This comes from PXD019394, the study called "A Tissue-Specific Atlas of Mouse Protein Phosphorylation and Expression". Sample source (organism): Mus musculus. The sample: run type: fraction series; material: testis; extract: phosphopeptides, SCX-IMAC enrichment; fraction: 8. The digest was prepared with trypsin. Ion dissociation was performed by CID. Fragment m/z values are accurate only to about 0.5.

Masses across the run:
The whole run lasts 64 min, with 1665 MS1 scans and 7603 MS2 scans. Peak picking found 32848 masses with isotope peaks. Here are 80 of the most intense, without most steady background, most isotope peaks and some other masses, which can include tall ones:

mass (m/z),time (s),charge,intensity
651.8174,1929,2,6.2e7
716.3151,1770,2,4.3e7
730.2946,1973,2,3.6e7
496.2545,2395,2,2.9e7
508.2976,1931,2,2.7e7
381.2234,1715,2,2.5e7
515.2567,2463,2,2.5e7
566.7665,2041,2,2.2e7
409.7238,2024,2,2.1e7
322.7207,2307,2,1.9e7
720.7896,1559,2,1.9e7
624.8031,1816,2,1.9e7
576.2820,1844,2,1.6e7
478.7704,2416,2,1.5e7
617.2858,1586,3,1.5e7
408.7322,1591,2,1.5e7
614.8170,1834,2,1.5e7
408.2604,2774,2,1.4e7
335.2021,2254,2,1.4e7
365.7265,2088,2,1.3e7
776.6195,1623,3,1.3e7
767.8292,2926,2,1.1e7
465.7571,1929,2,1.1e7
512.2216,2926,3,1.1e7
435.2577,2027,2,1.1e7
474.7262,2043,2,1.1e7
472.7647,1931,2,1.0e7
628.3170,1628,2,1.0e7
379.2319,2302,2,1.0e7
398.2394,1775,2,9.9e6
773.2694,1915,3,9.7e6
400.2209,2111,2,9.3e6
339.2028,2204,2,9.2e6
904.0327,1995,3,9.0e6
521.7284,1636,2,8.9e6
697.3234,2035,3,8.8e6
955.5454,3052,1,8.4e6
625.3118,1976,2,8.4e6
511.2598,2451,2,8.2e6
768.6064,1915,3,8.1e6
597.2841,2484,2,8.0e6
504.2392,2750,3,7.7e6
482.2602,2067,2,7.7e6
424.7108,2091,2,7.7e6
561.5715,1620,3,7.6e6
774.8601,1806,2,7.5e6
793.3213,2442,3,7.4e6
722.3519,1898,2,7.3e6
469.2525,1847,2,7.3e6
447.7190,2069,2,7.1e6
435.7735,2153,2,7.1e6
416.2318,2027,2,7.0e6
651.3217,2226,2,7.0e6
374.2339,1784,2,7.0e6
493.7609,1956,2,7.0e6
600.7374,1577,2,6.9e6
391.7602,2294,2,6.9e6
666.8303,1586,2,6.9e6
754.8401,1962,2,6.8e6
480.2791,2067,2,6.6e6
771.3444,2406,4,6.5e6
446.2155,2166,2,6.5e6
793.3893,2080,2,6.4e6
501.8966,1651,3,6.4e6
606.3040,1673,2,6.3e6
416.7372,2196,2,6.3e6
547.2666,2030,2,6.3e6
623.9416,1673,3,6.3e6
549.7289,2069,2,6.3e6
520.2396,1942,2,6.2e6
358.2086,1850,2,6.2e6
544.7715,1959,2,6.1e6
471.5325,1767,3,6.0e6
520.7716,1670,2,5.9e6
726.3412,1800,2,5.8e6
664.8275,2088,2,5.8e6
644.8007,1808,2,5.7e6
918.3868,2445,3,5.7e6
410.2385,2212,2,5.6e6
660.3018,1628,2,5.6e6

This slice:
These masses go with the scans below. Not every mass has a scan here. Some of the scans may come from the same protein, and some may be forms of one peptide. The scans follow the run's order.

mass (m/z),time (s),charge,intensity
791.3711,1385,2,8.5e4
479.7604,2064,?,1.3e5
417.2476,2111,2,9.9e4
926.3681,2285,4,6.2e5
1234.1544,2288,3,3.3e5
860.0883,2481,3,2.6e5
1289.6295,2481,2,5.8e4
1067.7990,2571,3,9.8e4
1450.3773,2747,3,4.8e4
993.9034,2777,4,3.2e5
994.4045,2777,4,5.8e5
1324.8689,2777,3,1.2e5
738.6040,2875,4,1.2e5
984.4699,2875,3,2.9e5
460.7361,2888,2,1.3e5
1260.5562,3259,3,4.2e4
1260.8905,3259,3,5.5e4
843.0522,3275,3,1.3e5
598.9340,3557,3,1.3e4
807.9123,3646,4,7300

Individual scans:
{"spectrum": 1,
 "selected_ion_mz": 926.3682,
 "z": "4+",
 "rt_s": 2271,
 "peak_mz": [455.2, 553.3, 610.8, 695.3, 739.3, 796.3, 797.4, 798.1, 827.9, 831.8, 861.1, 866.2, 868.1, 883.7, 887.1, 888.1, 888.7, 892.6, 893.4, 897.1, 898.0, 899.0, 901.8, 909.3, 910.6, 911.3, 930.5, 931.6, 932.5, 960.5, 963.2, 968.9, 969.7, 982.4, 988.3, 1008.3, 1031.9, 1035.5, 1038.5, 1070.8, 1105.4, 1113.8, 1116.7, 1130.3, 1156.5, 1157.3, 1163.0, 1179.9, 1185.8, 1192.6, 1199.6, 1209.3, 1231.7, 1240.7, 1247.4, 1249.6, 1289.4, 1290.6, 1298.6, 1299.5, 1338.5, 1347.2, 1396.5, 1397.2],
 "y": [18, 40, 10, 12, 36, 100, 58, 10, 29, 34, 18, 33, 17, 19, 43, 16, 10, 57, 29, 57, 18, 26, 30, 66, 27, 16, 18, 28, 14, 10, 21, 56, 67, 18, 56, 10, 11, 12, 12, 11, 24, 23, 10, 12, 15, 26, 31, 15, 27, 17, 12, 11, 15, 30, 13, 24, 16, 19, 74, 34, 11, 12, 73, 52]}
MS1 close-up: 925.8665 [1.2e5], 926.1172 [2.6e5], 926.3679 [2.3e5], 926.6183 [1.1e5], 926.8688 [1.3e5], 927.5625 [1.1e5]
Ions assigned: 739.3 y6, 909.3 y8, 455.2 y8++, 1008.3 y9, 1105.4 y10, 610.8 y11++, 1247.4 y23++, 831.8 y23+++, 911.3 y25+++, 1240.7 b23++, 827.9 b23+++, 1298.6 b24++, 1347.2 b25++, 1396.5 b26++, 931.6 b26+++, 988.3 b28+++, 1249.6 b24-H3PO4++, 1289.4 b24-H2O++, 553.3 y10++ or b5-NH3, 796.3 y7 or b7, 901.8 p-H3PO4++++
Putative peptide: SQGC[+57.0215]HPESSS[+79.9663]APSS[+79.9663]PDALHTDTADPVLGC[+57.0215]SEESK via the M+2 peak
How sure: 10%
Competing matches: SQGC[+57.0215]HPESS[+79.9663]SAPSS[+79.9663]PDALHTDTADPVLGC[+57.0215]SEESK via the M+2 peak (10%); SQGC[+57.0215]HPES[+79.9663]SSAPSS[+79.9663]PDALHTDTADPVLGC[+57.0215]SEESK via the M+2 peak (5%); S[+79.9663]QGC[+57.0215]HPESSSAPSS[+79.9663]PDALHTDTADPVLGC[+57.0215]SEESK via the M+2 peak (5%); none of these (70%)
From: Aprataxin and PNK-like factor (Aplf, Q9D842), if the peptide is right

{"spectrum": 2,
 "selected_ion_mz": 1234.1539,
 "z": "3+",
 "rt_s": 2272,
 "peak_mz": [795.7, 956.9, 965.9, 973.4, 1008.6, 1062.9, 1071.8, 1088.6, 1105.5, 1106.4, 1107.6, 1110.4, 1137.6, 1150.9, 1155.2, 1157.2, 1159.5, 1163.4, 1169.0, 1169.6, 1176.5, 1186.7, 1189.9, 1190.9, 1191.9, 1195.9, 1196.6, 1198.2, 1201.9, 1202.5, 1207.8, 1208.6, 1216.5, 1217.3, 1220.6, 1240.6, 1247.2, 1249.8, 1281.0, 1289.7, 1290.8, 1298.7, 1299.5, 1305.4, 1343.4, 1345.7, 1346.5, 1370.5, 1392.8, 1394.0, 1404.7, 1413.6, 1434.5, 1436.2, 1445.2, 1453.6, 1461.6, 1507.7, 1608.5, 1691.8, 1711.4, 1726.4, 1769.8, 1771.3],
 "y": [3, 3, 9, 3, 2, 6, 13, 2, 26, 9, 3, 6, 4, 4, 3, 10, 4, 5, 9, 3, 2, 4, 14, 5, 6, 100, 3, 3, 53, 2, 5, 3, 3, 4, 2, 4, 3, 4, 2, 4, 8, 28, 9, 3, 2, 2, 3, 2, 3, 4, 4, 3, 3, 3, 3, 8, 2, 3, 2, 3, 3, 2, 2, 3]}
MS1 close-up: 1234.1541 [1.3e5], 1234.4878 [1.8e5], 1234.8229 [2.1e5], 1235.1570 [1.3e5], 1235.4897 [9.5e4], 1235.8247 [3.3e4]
Ions assigned: 1008.6 y9, 1105.5 y10, 1220.6 y11, 1507.7 y14, 965.9 y18++, 1071.8 y20++, 1247.2 y23++, 1305.4 b12, 1298.7 b24++, 1202.5 y11-H2O, 1198.2 y23-H3PO4++, 1110.4 b11-H3PO4, 1461.6 b14-H3PO4, 1191.9 b23-H3PO4++, 1249.8 b24-H3PO4++, 1189.9 y22-NH3++ or y22-H2O++, 1201.9 p-H3PO4+++, 1106.4 y10 isotope
Putative peptide: S[+79.9663]QGC[+57.0215]HPESSSAPSS[+79.9663]PDALHTDTADPVLGC[+57.0215]SEESK
How sure: 40%
Competing matches: SQGC[+57.0215]HPES[+79.9663]SSAPSS[+79.9663]PDALHTDTADPVLGC[+57.0215]SEESK (10%); SQGC[+57.0215]HPESS[+79.9663]SAPSS[+79.9663]PDALHTDTADPVLGC[+57.0215]SEESK (10%); S[+79.9663]QGC[+57.0215]HPESSSAPS[+79.9663]SPDALHTDTADPVLGC[+57.0215]SEESK (5%); none of these (35%)
From: Aprataxin and PNK-like factor (Aplf, Q9D842), if the peptide is right

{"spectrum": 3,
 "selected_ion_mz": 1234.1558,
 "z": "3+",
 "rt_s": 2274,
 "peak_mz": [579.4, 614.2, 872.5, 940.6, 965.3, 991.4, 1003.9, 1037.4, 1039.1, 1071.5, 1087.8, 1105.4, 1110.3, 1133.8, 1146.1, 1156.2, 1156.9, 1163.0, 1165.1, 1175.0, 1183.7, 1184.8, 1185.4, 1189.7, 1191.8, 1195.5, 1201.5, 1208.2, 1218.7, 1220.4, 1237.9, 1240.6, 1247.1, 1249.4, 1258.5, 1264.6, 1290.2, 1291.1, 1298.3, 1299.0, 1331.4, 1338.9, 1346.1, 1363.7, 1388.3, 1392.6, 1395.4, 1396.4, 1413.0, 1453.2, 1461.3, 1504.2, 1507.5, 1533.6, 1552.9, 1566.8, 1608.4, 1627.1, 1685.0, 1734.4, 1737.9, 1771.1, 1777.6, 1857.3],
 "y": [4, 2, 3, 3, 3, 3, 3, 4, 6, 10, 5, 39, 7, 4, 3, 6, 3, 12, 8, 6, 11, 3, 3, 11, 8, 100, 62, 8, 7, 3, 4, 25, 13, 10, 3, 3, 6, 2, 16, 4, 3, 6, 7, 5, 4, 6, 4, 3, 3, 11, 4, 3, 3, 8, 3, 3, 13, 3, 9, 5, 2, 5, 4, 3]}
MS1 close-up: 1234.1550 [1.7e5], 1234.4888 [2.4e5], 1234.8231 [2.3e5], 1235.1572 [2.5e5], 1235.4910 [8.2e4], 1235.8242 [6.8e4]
Ions assigned: 1105.4 y10, 1220.4 y11, 1507.5 y14, 1608.4 y15, 965.3 y18++, 1071.5 y20++, 1247.1 y23++, 1413.0 y27++, 1208.2 b11, 1240.6 b23++, 1453.2 b27++, 1777.6 b33++, 991.4 y9-NH3, 1189.7 y22-H2O++, 1110.3 b11-H3PO4, 1461.3 b14-H3PO4, 1191.8 b23-H3PO4++, 1249.4 b24-H3PO4++, 1685.0 b32-H3PO4++, 1298.3 b24++ or b25-H3PO4++, 1201.5 p-H3PO4+++
Putative peptide: S[+79.9663]QGC[+57.0215]HPESSSAPSS[+79.9663]PDALHTDTADPVLGC[+57.0215]SEESK
How sure: 60%
Competing matches: S[+79.9663]QGC[+57.0215]HPESSSAPS[+79.9663]SPDALHTDTADPVLGC[+57.0215]SEESK (15%); SQGC[+57.0215]HPESS[+79.9663]SAPSS[+79.9663]PDALHTDTADPVLGC[+57.0215]SEESK (5%); SQGC[+57.0215]HPES[+79.9663]SSAPSS[+79.9663]PDALHTDTADPVLGC[+57.0215]SEESK (5%); none of these (15%)
From: Aprataxin and PNK-like factor (Aplf, Q9D842)

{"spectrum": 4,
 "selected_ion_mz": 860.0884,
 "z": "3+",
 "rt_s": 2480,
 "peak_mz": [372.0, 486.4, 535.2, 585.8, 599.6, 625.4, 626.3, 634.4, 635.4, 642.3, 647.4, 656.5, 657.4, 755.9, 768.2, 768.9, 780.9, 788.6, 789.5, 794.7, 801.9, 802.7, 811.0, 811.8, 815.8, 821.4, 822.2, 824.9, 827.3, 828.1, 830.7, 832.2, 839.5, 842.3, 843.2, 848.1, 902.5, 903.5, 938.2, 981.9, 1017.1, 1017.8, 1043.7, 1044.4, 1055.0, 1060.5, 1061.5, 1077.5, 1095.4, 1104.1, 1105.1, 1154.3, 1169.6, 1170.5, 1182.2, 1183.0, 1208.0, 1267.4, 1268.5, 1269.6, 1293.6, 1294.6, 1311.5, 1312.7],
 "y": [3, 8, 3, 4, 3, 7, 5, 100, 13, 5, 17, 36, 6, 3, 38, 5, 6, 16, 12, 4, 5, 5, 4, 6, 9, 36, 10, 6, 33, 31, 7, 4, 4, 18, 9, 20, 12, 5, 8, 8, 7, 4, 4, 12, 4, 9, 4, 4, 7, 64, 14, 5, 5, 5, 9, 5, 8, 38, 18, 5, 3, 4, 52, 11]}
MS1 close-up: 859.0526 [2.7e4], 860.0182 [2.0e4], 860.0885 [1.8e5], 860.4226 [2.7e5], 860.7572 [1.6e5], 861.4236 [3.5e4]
Ions assigned: 902.5 y9, 535.2 y10++, 1267.4 y12, 634.4 y12++, 768.2 y15++, 938.2 y18++, 981.9 y19++, 1017.1 y20++, 1060.5 y21++, 1104.1 y22++, 1182.2 y24++, 788.6 y24+++, 822.2 y25+++, 372.0 b4, 1311.5 b14, 656.5 b14++, 486.4 y10-H3PO4++, 1169.6 y12-H3PO4, 811.0 y17-H3PO4++, 1055.0 y22-H3PO4++, 842.3 b9-H2O, 1293.6 b14-H2O, 1294.6 b14-NH3, 647.4 b14-H2O++, 1044.4 b11 or b21++, 827.3 p-H3PO4+++, 843.2 b9-H2O isotope, 903.5 y9 isotope, 1268.5 y12 isotope, 1312.7 b14 isotope
Putative peptide: NTGVSSASRPSPGIPTS[+79.9663]PSNLSSGLK
How sure: 95%
From: Regulation of nuclear pre-mRNA domain-containing protein 2 (Rprd2, Q6NXI6)

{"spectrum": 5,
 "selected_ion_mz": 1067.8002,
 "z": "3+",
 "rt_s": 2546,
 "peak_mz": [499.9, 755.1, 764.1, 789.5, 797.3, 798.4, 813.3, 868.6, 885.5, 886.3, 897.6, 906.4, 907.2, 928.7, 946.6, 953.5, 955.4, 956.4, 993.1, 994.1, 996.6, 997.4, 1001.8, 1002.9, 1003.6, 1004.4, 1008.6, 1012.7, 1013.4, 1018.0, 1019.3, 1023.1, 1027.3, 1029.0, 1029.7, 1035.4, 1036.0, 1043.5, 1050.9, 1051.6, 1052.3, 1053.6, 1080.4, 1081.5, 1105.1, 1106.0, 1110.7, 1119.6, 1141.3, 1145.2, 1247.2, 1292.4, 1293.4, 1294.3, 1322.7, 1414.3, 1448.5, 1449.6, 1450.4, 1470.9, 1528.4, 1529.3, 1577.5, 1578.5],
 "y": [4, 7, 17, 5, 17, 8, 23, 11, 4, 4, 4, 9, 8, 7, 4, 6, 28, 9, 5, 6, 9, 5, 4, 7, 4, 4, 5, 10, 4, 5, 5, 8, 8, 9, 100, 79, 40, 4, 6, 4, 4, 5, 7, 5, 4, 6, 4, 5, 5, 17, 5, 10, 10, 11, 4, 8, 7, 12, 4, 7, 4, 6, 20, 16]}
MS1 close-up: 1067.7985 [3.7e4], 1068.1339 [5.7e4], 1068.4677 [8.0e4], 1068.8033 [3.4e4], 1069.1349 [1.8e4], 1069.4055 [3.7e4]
Ions assigned: 797.3 y7, 1414.3 y12, 955.4 y17++, 1105.1 y20++, 1080.4 b11, 1292.4 b13, 1448.5 b15, 1577.5 b16, 789.5 b16++, 1119.6 b22++, 953.5 y9-H3PO4, 906.4 y17-H3PO4++, 928.7 b19-H3PO4++, 764.1 y13++ or y14-H3PO4++, 1012.7 y18++ or y19-H3PO4++, 1035.4 p-H3PO4+++, 798.4 y7 isotope, 1081.5 b11 isotope, 1578.5 b16 isotope
Putative peptide: SLGYHSGAGYSPDGVEPIS[+79.9663]PVSS[+79.9663]PSLTHDK
How sure: 80%
Competing matches: SLGYHSGAGYSPDGVEPIS[+79.9663]PVS[+79.9663]SPSLTHDK (10%)
From: Nuclear receptor corepressor 2 (Ncor2, Q9WU42)

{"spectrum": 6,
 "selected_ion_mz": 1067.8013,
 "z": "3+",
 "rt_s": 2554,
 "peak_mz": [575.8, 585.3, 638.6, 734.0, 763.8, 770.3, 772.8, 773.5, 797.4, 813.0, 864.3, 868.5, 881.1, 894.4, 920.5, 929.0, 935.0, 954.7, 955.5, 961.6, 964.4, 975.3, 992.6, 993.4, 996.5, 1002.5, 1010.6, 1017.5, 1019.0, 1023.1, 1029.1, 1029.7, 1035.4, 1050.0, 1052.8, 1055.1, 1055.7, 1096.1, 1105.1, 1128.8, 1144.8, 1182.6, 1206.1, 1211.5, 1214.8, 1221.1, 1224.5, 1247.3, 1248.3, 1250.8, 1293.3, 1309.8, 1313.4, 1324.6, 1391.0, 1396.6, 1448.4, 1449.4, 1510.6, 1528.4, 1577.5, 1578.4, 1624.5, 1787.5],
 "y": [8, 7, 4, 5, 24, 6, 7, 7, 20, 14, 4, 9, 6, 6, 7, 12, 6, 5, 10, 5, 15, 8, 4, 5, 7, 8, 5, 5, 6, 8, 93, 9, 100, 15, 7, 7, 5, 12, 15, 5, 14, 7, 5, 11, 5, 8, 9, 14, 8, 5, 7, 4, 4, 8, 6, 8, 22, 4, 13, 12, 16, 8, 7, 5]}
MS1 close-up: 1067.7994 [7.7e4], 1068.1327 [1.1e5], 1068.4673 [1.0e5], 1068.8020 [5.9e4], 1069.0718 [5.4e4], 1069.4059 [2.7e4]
Ions assigned: 797.4 y7, 964.4 y8, 1247.3 y11, 1624.5 y14, 813.0 y14++, 955.5 y17++, 1105.1 y20++, 1214.8 y22++, 1391.0 y26++, 993.4 b10, 1448.4 b15, 1577.5 b16, 1787.5 b18, 894.4 b18++, 1528.4 b29++, 1510.6 y13-NH3, 763.8 y14-H3PO4++, 1055.7 y20-H3PO4++, 1313.4 y25-H2O++, 975.3 b10-H2O, 929.0 b19-H3PO4++, 1096.1 y20-H2O++ or y20-NH3++, 1035.4 p-H3PO4+++, 1248.3 y11 isotope, 1449.4 b15 isotope, 1578.4 b16 isotope
Putative peptide: SLGYHSGAGYSPDGVEPIS[+79.9663]PVSS[+79.9663]PSLTHDK
How sure: 70%
Competing matches: SLGYHSGAGYSPDGVEPIS[+79.9663]PVS[+79.9663]SPSLTHDK (5%); none of these (25%)
From: Nuclear receptor corepressor 2 (Ncor2, Q9WU42), if the peptide is right

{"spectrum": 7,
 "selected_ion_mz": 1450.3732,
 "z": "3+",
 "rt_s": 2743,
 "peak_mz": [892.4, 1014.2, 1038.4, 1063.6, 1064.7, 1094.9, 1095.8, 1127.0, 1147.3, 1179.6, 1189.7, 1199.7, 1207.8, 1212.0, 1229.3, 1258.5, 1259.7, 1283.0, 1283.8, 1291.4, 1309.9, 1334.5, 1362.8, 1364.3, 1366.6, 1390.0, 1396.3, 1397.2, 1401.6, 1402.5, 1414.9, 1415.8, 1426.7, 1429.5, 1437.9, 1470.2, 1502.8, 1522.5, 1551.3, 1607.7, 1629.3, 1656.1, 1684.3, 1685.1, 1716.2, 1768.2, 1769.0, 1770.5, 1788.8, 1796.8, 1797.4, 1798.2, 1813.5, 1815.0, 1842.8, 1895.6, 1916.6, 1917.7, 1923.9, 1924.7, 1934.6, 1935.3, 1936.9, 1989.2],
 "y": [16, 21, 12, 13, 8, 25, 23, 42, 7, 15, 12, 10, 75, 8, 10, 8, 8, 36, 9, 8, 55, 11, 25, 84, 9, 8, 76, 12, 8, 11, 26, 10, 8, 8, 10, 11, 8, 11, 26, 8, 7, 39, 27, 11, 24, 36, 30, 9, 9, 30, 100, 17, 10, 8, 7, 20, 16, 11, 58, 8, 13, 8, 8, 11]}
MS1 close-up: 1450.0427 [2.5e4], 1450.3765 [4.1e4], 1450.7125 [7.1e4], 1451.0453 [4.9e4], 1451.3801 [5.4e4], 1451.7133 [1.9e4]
Ions assigned: no assignments
Putative peptide: no confident match

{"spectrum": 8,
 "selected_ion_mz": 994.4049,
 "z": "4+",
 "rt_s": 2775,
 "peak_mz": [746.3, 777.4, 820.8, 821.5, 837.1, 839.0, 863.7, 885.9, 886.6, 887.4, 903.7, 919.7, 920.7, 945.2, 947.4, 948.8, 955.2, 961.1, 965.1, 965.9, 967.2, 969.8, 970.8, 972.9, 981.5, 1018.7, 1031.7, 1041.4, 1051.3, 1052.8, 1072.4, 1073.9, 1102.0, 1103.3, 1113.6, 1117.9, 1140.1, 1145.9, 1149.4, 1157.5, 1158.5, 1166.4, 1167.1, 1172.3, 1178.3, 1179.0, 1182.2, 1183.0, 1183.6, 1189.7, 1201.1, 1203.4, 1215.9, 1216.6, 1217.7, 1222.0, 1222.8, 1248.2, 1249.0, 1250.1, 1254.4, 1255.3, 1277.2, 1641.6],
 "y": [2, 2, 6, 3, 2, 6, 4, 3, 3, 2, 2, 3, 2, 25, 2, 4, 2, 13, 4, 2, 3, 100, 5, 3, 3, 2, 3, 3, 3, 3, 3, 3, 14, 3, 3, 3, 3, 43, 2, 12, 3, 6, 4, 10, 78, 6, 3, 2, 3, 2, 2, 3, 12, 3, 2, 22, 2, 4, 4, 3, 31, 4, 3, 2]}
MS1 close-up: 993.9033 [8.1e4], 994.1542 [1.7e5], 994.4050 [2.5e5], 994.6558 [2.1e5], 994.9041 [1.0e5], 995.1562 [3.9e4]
Ions assigned: 961.1 y16++, 1102.0 y18++, 1145.9 y28+++, 1178.3 y29+++, 1215.9 y30+++, 1254.4 y31+++, 1031.7 b9, 1641.6 b14, 1222.0 y20-H2O++, 1172.3 y29-H2O+++, 837.1 b15-H3PO4++, 969.8 p-H3PO4++++
Putative peptide: VLDIPSKYDWS[+79.9663]GAEES[+79.9663]DDENAVC[+57.0215]AAQNC[+57.0215]QRPC[+57.0215]K via the M+2 peak
How sure: 80%
Competing matches: VLDIPS[+79.9663]KYDWSGAEES[+79.9663]DDENAVC[+57.0215]AAQNC[+57.0215]QRPC[+57.0215]K via the M+2 peak (10%); VLDIPSKY[+79.9663]DWSGAEES[+79.9663]DDENAVC[+57.0215]AAQNC[+57.0215]QRPC[+57.0215]K via the M+2 peak (5%)
From: Lysine-specific demethylase 5A (Kdm5a, Q3UXZ9)

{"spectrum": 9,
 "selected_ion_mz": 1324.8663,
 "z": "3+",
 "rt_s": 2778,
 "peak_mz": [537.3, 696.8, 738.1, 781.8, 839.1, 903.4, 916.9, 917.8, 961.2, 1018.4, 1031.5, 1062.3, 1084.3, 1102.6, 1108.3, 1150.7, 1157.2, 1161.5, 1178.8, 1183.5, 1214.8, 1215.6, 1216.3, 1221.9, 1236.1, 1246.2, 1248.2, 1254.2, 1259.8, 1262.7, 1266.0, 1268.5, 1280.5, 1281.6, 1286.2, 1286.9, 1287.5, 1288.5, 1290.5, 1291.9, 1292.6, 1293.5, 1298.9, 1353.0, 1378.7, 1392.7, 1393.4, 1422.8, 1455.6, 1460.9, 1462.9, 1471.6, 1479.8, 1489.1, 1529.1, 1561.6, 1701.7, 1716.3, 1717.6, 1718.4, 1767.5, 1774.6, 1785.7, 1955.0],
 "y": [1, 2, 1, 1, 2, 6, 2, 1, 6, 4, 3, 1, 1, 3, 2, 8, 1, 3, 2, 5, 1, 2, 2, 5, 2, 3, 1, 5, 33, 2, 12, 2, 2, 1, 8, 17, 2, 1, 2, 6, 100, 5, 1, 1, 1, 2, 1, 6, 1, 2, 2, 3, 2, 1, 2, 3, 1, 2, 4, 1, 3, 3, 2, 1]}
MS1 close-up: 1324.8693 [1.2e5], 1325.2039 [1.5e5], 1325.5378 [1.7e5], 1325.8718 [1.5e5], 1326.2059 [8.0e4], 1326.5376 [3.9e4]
Ions assigned: 1161.5 y9, 903.4 y15++, 1266.0 y21++, 1471.6 y24++, 1529.1 y25++, 1254.2 y31+++, 1031.5 b9, 1215.6 y10-NH3, 1246.2 y22-H3PO4++, 1422.8 y24-H3PO4++, 1561.6 y26-H3PO4++, 1717.6 y29-H3PO4++, 1774.6 y30-H3PO4++, 1286.2 y22-H2O++ or y32-H2O+++, 1286.9 b11-H3PO4 or y22-NH3++, 1292.6 p-H3PO4+++
Putative peptide: VLDIPSKYDWS[+79.9663]GAEES[+79.9663]DDENAVC[+57.0215]AAQNC[+57.0215]QRPC[+57.0215]K
How sure: 98%
From: Lysine-specific demethylase 5A (Kdm5a, Q3UXZ9)

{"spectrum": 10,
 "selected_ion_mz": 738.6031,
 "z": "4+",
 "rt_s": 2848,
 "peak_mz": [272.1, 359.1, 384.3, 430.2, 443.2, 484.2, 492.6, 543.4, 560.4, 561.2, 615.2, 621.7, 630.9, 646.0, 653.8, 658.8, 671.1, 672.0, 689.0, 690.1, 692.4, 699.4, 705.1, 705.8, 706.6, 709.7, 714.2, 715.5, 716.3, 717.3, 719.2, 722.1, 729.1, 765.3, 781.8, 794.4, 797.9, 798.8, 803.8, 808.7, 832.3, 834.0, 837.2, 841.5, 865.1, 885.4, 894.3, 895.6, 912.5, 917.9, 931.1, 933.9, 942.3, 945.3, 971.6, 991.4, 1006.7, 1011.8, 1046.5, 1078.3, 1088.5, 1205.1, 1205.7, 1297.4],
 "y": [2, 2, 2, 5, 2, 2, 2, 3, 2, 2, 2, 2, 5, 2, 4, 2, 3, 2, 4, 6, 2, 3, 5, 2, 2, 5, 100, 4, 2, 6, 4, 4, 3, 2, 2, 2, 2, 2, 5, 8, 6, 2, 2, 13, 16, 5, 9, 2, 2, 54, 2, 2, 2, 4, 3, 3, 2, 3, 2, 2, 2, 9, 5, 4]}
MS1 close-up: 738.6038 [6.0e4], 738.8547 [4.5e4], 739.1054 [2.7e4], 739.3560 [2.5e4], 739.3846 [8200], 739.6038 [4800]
Ions assigned: 359.1 y3, 430.2 y4, 543.4 y5, 894.3 y24+++, 917.9 y25+++, 699.4 b7, 1205.1 b22++, 841.5 b23+++, 714.2 p-H3PO4++++
Putative peptide: SLAGKLEPVS[+79.9663]PPS[+79.9663]PPHADPELELAPSR
How sure: 95%
From: Nuclear receptor corepressor 2 (Ncor2, Q9WU42)

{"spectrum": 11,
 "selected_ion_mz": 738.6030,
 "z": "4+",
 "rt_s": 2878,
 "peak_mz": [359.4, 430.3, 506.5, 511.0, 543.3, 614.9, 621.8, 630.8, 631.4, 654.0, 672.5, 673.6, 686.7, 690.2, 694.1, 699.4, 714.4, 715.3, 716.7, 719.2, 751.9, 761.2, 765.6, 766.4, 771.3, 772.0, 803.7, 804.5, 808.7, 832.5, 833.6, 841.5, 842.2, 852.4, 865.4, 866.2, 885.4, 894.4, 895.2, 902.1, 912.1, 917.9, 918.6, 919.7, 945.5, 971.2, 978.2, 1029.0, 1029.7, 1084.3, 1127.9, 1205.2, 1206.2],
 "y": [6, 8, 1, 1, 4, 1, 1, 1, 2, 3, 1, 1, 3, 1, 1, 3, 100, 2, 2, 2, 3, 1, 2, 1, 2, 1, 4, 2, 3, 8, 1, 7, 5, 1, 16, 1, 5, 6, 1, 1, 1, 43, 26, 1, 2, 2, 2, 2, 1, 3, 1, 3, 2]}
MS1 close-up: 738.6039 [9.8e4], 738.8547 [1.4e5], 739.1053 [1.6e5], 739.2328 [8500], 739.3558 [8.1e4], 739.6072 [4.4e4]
Same precursor as scan 10. Shared peaks include that scan's b7, b22++, y3, y4, y5 and y25+++.
Ions assigned: 359.4 y3, 430.3 y4, 543.3 y5, 945.5 y17++, 1029.0 y18++, 917.9 y25+++, 699.4 b7, 1084.3 b20++, 1205.2 b22++, 865.4 b24+++, 832.5 y22+++ or b24-H3PO4+++, 714.4 p-H3PO4++++
Putative peptide: SLAGKLEPVS[+79.9663]PPS[+79.9663]PPHADPELELAPSR
How sure: 98%
From: Nuclear receptor corepressor 2 (Ncor2, Q9WU42)

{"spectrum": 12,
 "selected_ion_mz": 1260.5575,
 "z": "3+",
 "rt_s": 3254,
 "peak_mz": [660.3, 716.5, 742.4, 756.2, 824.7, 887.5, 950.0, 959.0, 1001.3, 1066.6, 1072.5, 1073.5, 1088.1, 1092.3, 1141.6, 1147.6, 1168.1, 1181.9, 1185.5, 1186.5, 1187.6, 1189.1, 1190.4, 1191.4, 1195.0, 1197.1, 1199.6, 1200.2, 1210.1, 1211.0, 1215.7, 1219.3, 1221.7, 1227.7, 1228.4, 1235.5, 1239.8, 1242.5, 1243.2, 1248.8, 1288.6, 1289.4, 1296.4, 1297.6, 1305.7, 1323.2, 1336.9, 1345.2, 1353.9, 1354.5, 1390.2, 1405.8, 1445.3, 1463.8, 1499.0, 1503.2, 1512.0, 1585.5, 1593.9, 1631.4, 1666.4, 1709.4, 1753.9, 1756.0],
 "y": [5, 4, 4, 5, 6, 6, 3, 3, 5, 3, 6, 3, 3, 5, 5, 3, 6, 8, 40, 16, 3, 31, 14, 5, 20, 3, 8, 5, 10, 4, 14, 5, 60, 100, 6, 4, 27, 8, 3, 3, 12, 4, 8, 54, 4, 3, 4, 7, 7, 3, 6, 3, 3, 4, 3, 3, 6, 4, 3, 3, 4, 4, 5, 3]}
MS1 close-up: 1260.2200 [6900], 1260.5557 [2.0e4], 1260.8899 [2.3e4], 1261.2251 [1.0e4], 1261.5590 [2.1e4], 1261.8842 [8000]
Ions assigned: 887.5 y9, 1190.4 y12, 1297.6 y24++, 756.2 b6, 1185.5 b10, 1066.6 b18++, 1200.2 y23-H3PO4++, 1288.6 y24-H2O++, 1296.4 b23-H3PO4++, 1753.9 b33-H3PO4++, 1227.7 p-H3PO4+++, 1186.5 b10 isotope, 1191.4 y12 isotope
Putative peptide: HNLFEDNMALPSES[+79.9663]VS[+79.9663]SLTDLKTAMGSNQASPAR via the M+1 peak
How sure: 30%
Competing matches: HNLFEDNMALPSES[+79.9663]VSS[+79.9663]LTDLKTAMGSNQASPAR via the M+1 peak (15%); HNLFEDNMALPS[+79.9663]ESVS[+79.9663]SLTDLKTAMGSNQASPAR via the M+1 peak (15%); HNLFEDNMALPS[+79.9663]ESVSS[+79.9663]LTDLKTAMGSNQASPAR via the M+1 peak (5%); none of these (35%)
From: Protein Niban 1 (Niban1, Q3UW53), if the peptide is right

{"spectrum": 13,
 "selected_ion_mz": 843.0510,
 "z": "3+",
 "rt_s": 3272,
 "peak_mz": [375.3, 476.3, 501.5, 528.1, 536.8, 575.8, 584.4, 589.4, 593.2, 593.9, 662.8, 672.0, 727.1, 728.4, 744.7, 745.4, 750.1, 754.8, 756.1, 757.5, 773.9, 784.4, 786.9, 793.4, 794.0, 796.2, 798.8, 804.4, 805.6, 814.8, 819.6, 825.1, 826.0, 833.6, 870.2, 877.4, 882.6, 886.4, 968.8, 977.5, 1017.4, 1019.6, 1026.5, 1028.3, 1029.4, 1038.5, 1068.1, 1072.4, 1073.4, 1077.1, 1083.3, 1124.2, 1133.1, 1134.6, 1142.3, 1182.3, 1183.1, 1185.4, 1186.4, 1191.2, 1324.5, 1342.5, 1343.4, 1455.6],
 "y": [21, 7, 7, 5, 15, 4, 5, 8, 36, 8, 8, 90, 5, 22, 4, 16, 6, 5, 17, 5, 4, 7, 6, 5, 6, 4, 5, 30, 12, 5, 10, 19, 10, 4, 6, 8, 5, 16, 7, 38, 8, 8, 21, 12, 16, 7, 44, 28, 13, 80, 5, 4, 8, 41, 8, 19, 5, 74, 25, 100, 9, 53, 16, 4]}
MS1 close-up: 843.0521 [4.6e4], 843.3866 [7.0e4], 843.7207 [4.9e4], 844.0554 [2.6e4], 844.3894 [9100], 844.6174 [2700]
Ions assigned: 375.3 y3, 476.3 y4, 589.4 y5, 1029.4 y9, 1342.5 y12, 672.0 y12++, 1455.6 y13, 728.4 y13++, 886.4 y16++, 756.1 b6, 870.2 b7, 1072.4 b9, 536.8 b9++, 1185.4 b10, 593.2 b10++, 793.4 b14++, 1026.5 b18++, 1077.1 b19++, 1134.6 b20++, 1191.2 b21++, 745.4 y7-H3PO4, 1324.5 y12-H2O, 662.8 y12-H2O++, 754.8 y14-H2O++, 784.4 b14-H2O++, 977.5 b18-H3PO4++, 1017.4 b18-H2O++, 1028.3 b19-H3PO4++, 1068.1 b19-H2O++, 1142.3 b21-H3PO4++, 1182.3 b21-H2O++ or b21-NH3++, 1073.4 b9 isotope, 1186.4 b10 isotope, 1343.4 y12 isotope
Putative peptide: HNLFEDNMALPSESVS[+79.9663]SLTDLK
How sure: 60%
Competing matches: HNLFEDNMALPSES[+79.9663]VSSLTDLK (25%); HNLFEDNMALPSESVSS[+79.9663]LTDLK (15%)
From: Protein Niban 1 (Niban1, Q3UW53)

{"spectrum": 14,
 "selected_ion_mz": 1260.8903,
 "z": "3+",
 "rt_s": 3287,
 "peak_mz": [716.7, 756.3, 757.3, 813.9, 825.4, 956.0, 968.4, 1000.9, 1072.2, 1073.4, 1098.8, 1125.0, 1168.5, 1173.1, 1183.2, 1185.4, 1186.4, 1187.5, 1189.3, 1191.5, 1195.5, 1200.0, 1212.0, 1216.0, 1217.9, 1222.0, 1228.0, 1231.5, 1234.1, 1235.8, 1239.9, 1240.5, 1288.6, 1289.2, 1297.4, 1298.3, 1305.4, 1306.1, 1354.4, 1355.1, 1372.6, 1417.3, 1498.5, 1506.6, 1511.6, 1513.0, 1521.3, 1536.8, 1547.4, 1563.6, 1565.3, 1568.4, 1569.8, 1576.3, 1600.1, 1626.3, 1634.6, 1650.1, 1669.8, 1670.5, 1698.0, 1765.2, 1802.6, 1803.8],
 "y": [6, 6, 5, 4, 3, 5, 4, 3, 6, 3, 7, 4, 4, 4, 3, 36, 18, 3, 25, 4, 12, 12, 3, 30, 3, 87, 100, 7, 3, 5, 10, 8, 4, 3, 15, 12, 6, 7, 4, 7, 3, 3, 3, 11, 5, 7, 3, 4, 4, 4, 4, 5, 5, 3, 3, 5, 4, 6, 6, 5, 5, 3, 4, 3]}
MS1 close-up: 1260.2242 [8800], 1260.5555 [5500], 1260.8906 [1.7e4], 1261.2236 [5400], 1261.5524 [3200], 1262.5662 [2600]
Ions assigned: 1511.6 y14, 1297.4 y24++, 1569.8 y29++, 756.3 b6, 1185.4 b10, 1498.5 b13, 1200.0 y23-H3PO4++, 1239.9 y23-H2O++, 1168.5 b10-NH3, 1669.8 b31-H3PO4++, 1228.0 p-H3PO4+++, 1186.4 b10 isotope
Putative peptide: HNLFEDNMALPSES[+79.9663]VSSLTDLKTAMGSNQAS[+79.9663]PAR via the M+2 peak
How sure: 20%
Competing matches: HNLFEDNMALPSESVS[+79.9663]SLTDLKTAMGSNQAS[+79.9663]PAR via the M+2 peak (15%); HNLFEDNMALPSESVSS[+79.9663]LTDLKTAMGSNQAS[+79.9663]PAR via the M+2 peak (10%); HNLFEDN[+0.9840]MALPSES[+79.9663]VSSLTDLKTAMGSNQAS[+79.9663]PAR via the M+1 peak (10%); none of these (45%)
From: Protein Niban 1 (Niban1, Q3UW53), if the peptide is right

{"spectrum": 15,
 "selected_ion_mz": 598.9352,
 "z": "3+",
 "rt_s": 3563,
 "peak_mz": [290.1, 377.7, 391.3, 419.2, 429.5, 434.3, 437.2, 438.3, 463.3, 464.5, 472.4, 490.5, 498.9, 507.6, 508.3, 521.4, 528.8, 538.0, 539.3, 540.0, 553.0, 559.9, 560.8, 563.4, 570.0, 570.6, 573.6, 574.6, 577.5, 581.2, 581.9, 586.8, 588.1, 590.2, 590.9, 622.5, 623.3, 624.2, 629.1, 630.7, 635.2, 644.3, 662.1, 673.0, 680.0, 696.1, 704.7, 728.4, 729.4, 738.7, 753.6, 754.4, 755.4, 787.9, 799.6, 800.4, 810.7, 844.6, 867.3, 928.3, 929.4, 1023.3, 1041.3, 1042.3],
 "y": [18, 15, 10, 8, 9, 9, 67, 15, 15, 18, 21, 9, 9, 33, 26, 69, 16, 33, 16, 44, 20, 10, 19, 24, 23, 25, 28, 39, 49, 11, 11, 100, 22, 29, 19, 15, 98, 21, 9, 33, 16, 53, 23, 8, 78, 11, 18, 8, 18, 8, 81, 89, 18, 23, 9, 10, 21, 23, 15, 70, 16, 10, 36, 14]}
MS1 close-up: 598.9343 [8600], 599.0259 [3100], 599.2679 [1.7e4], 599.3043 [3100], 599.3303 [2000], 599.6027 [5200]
Ions assigned: 290.1 y2, 437.2 y3, 623.3 y5, 754.4 y6, 867.3 y7, 434.3 y7++, 498.9 y8++, 570.0 y10++, 728.4 b6, 928.3 b8, 1041.3 b9, 521.4 b9++, 586.8 b10++, 644.3 b11++, 680.0 b12++, 753.6 b13++, 419.2 y3-H2O, 472.4 b9-H3PO4++, 538.0 b10-H3PO4++, 630.7 b12-H3PO4++, 438.3 y3 isotope, 624.2 y5 isotope, 755.4 y6 isotope, 929.4 b8 isotope, 1042.3 b9 isotope
Putative peptide: RSS[+79.9663]VFAAEIMDAFDR
How sure: 50%
Competing matches: RS[+79.9663]SVFAAEIMDAFDR (45%)
From: Bcl-2-related ovarian killer protein (Bok, O35425)

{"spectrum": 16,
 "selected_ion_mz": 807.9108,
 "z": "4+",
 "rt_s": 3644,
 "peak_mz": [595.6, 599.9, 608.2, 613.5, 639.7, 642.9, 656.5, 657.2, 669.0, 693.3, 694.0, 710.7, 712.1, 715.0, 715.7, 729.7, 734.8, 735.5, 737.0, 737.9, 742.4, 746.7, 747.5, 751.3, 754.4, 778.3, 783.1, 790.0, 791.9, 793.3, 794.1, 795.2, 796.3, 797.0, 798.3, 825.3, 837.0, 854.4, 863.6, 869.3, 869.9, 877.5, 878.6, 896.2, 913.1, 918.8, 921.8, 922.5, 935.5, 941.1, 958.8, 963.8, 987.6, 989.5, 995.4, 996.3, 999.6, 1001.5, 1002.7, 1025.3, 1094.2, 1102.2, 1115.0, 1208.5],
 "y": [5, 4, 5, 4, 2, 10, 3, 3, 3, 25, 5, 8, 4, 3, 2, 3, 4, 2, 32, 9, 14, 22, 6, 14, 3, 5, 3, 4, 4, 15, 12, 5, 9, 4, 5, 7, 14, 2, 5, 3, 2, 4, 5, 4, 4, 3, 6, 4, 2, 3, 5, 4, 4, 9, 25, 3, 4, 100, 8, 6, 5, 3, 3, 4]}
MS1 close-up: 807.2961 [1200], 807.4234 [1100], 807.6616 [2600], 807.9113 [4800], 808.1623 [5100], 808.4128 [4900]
Ions assigned: 987.6 y9, 642.9 y12++, 693.3 y13++, 737.0 y14++, 793.3 y15++, 837.0 y16++, 1001.5 y28+++, 995.4 y28-H2O+++
Putative peptide: ILPAWMLAESLSDQSLSTPAEGGDKDVIQR via the M+1 peak
How sure: 90%
From: Aprataxin and PNK-like factor (Aplf, Q9D842)

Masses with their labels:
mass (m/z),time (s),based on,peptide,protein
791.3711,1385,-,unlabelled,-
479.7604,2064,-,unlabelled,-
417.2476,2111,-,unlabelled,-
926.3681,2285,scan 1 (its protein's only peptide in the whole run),SQGC[+57.0215]HPESSS[+79.9663]APSS[+79.9663]PDALHTDTADPVLGC[+57.0215]SEESK via the M+2 peak (only a guess),"Aplf, if the peptide is right (rests on one peptide)"
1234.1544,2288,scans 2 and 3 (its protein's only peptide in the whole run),S[+79.9663]QGC[+57.0215]HPESSSAPSS[+79.9663]PDALHTDTADPVLGC[+57.0215]SEESK (site uncertain),Aplf (rests on one peptide)
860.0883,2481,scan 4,NTGVSSASRPSPGIPTS[+79.9663]PSNLSSGLK,Rprd2
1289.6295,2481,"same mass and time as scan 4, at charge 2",NTGVSSASRPSPGIPTS[+79.9663]PSNLSSGLK,Rprd2
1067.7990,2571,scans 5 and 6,SLGYHSGAGYSPDGVEPIS[+79.9663]PVSS[+79.9663]PSLTHDK (site uncertain),Ncor2
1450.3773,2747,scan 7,unlabelled,-
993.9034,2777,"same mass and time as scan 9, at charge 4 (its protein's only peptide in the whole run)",VLDIPSKYDWS[+79.9663]GAEES[+79.9663]DDENAVC[+57.0215]AAQNC[+57.0215]QRPC[+57.0215]K,Kdm5a (rests on one peptide)
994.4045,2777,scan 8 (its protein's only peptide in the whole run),VLDIPSKYDWS[+79.9663]GAEES[+79.9663]DDENAVC[+57.0215]AAQNC[+57.0215]QRPC[+57.0215]K via the M+2 peak (site uncertain),Kdm5a (rests on one peptide)
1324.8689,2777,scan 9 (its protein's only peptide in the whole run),VLDIPSKYDWS[+79.9663]GAEES[+79.9663]DDENAVC[+57.0215]AAQNC[+57.0215]QRPC[+57.0215]K,Kdm5a (rests on one peptide)
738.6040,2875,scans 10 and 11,SLAGKLEPVS[+79.9663]PPS[+79.9663]PPHADPELELAPSR,Ncor2
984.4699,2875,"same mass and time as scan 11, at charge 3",SLAGKLEPVS[+79.9663]PPS[+79.9663]PPHADPELELAPSR,Ncor2
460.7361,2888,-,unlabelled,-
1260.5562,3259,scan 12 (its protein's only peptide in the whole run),HNLFEDNMALPSES[+79.9663]VS[+79.9663]SLTDLKTAMGSNQASPAR via the M+1 peak (only a guess),"Niban1, if the peptide is right (rests on one peptide)"
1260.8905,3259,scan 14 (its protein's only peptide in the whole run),HNLFEDNMALPSES[+79.9663]VSSLTDLKTAMGSNQAS[+79.9663]PAR via the M+2 peak (only a guess),"Niban1, if the peptide is right (rests on one peptide)"
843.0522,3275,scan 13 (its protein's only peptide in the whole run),HNLFEDNMALPSESVS[+79.9663]SLTDLK (site uncertain),Niban1 (rests on one peptide)
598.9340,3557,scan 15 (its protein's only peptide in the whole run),RSS[+79.9663]VFAAEIMDAFDR (site uncertain),Bok (rests on one peptide)
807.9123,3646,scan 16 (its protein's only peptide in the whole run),ILPAWMLAESLSDQSLSTPAEGGDKDVIQR via the M+1 peak,Aplf (rests on one peptide)

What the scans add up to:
- Scans 3 and 16: 2 peptides of Aprataxin and PNK-like factor (Aplf, Q9D842). These scans cover residues 185-214 and 335-368 of its 499 residues. Scans 1 and 2 may belong here too.
- Scans 5, 10 and 11: 2 peptides of Nuclear receptor corepressor 2 (Ncor2, Q9WU42). These scans cover residues 140-166 and 1994-2023 of its 2472 residues. Scan 6 may belong here too.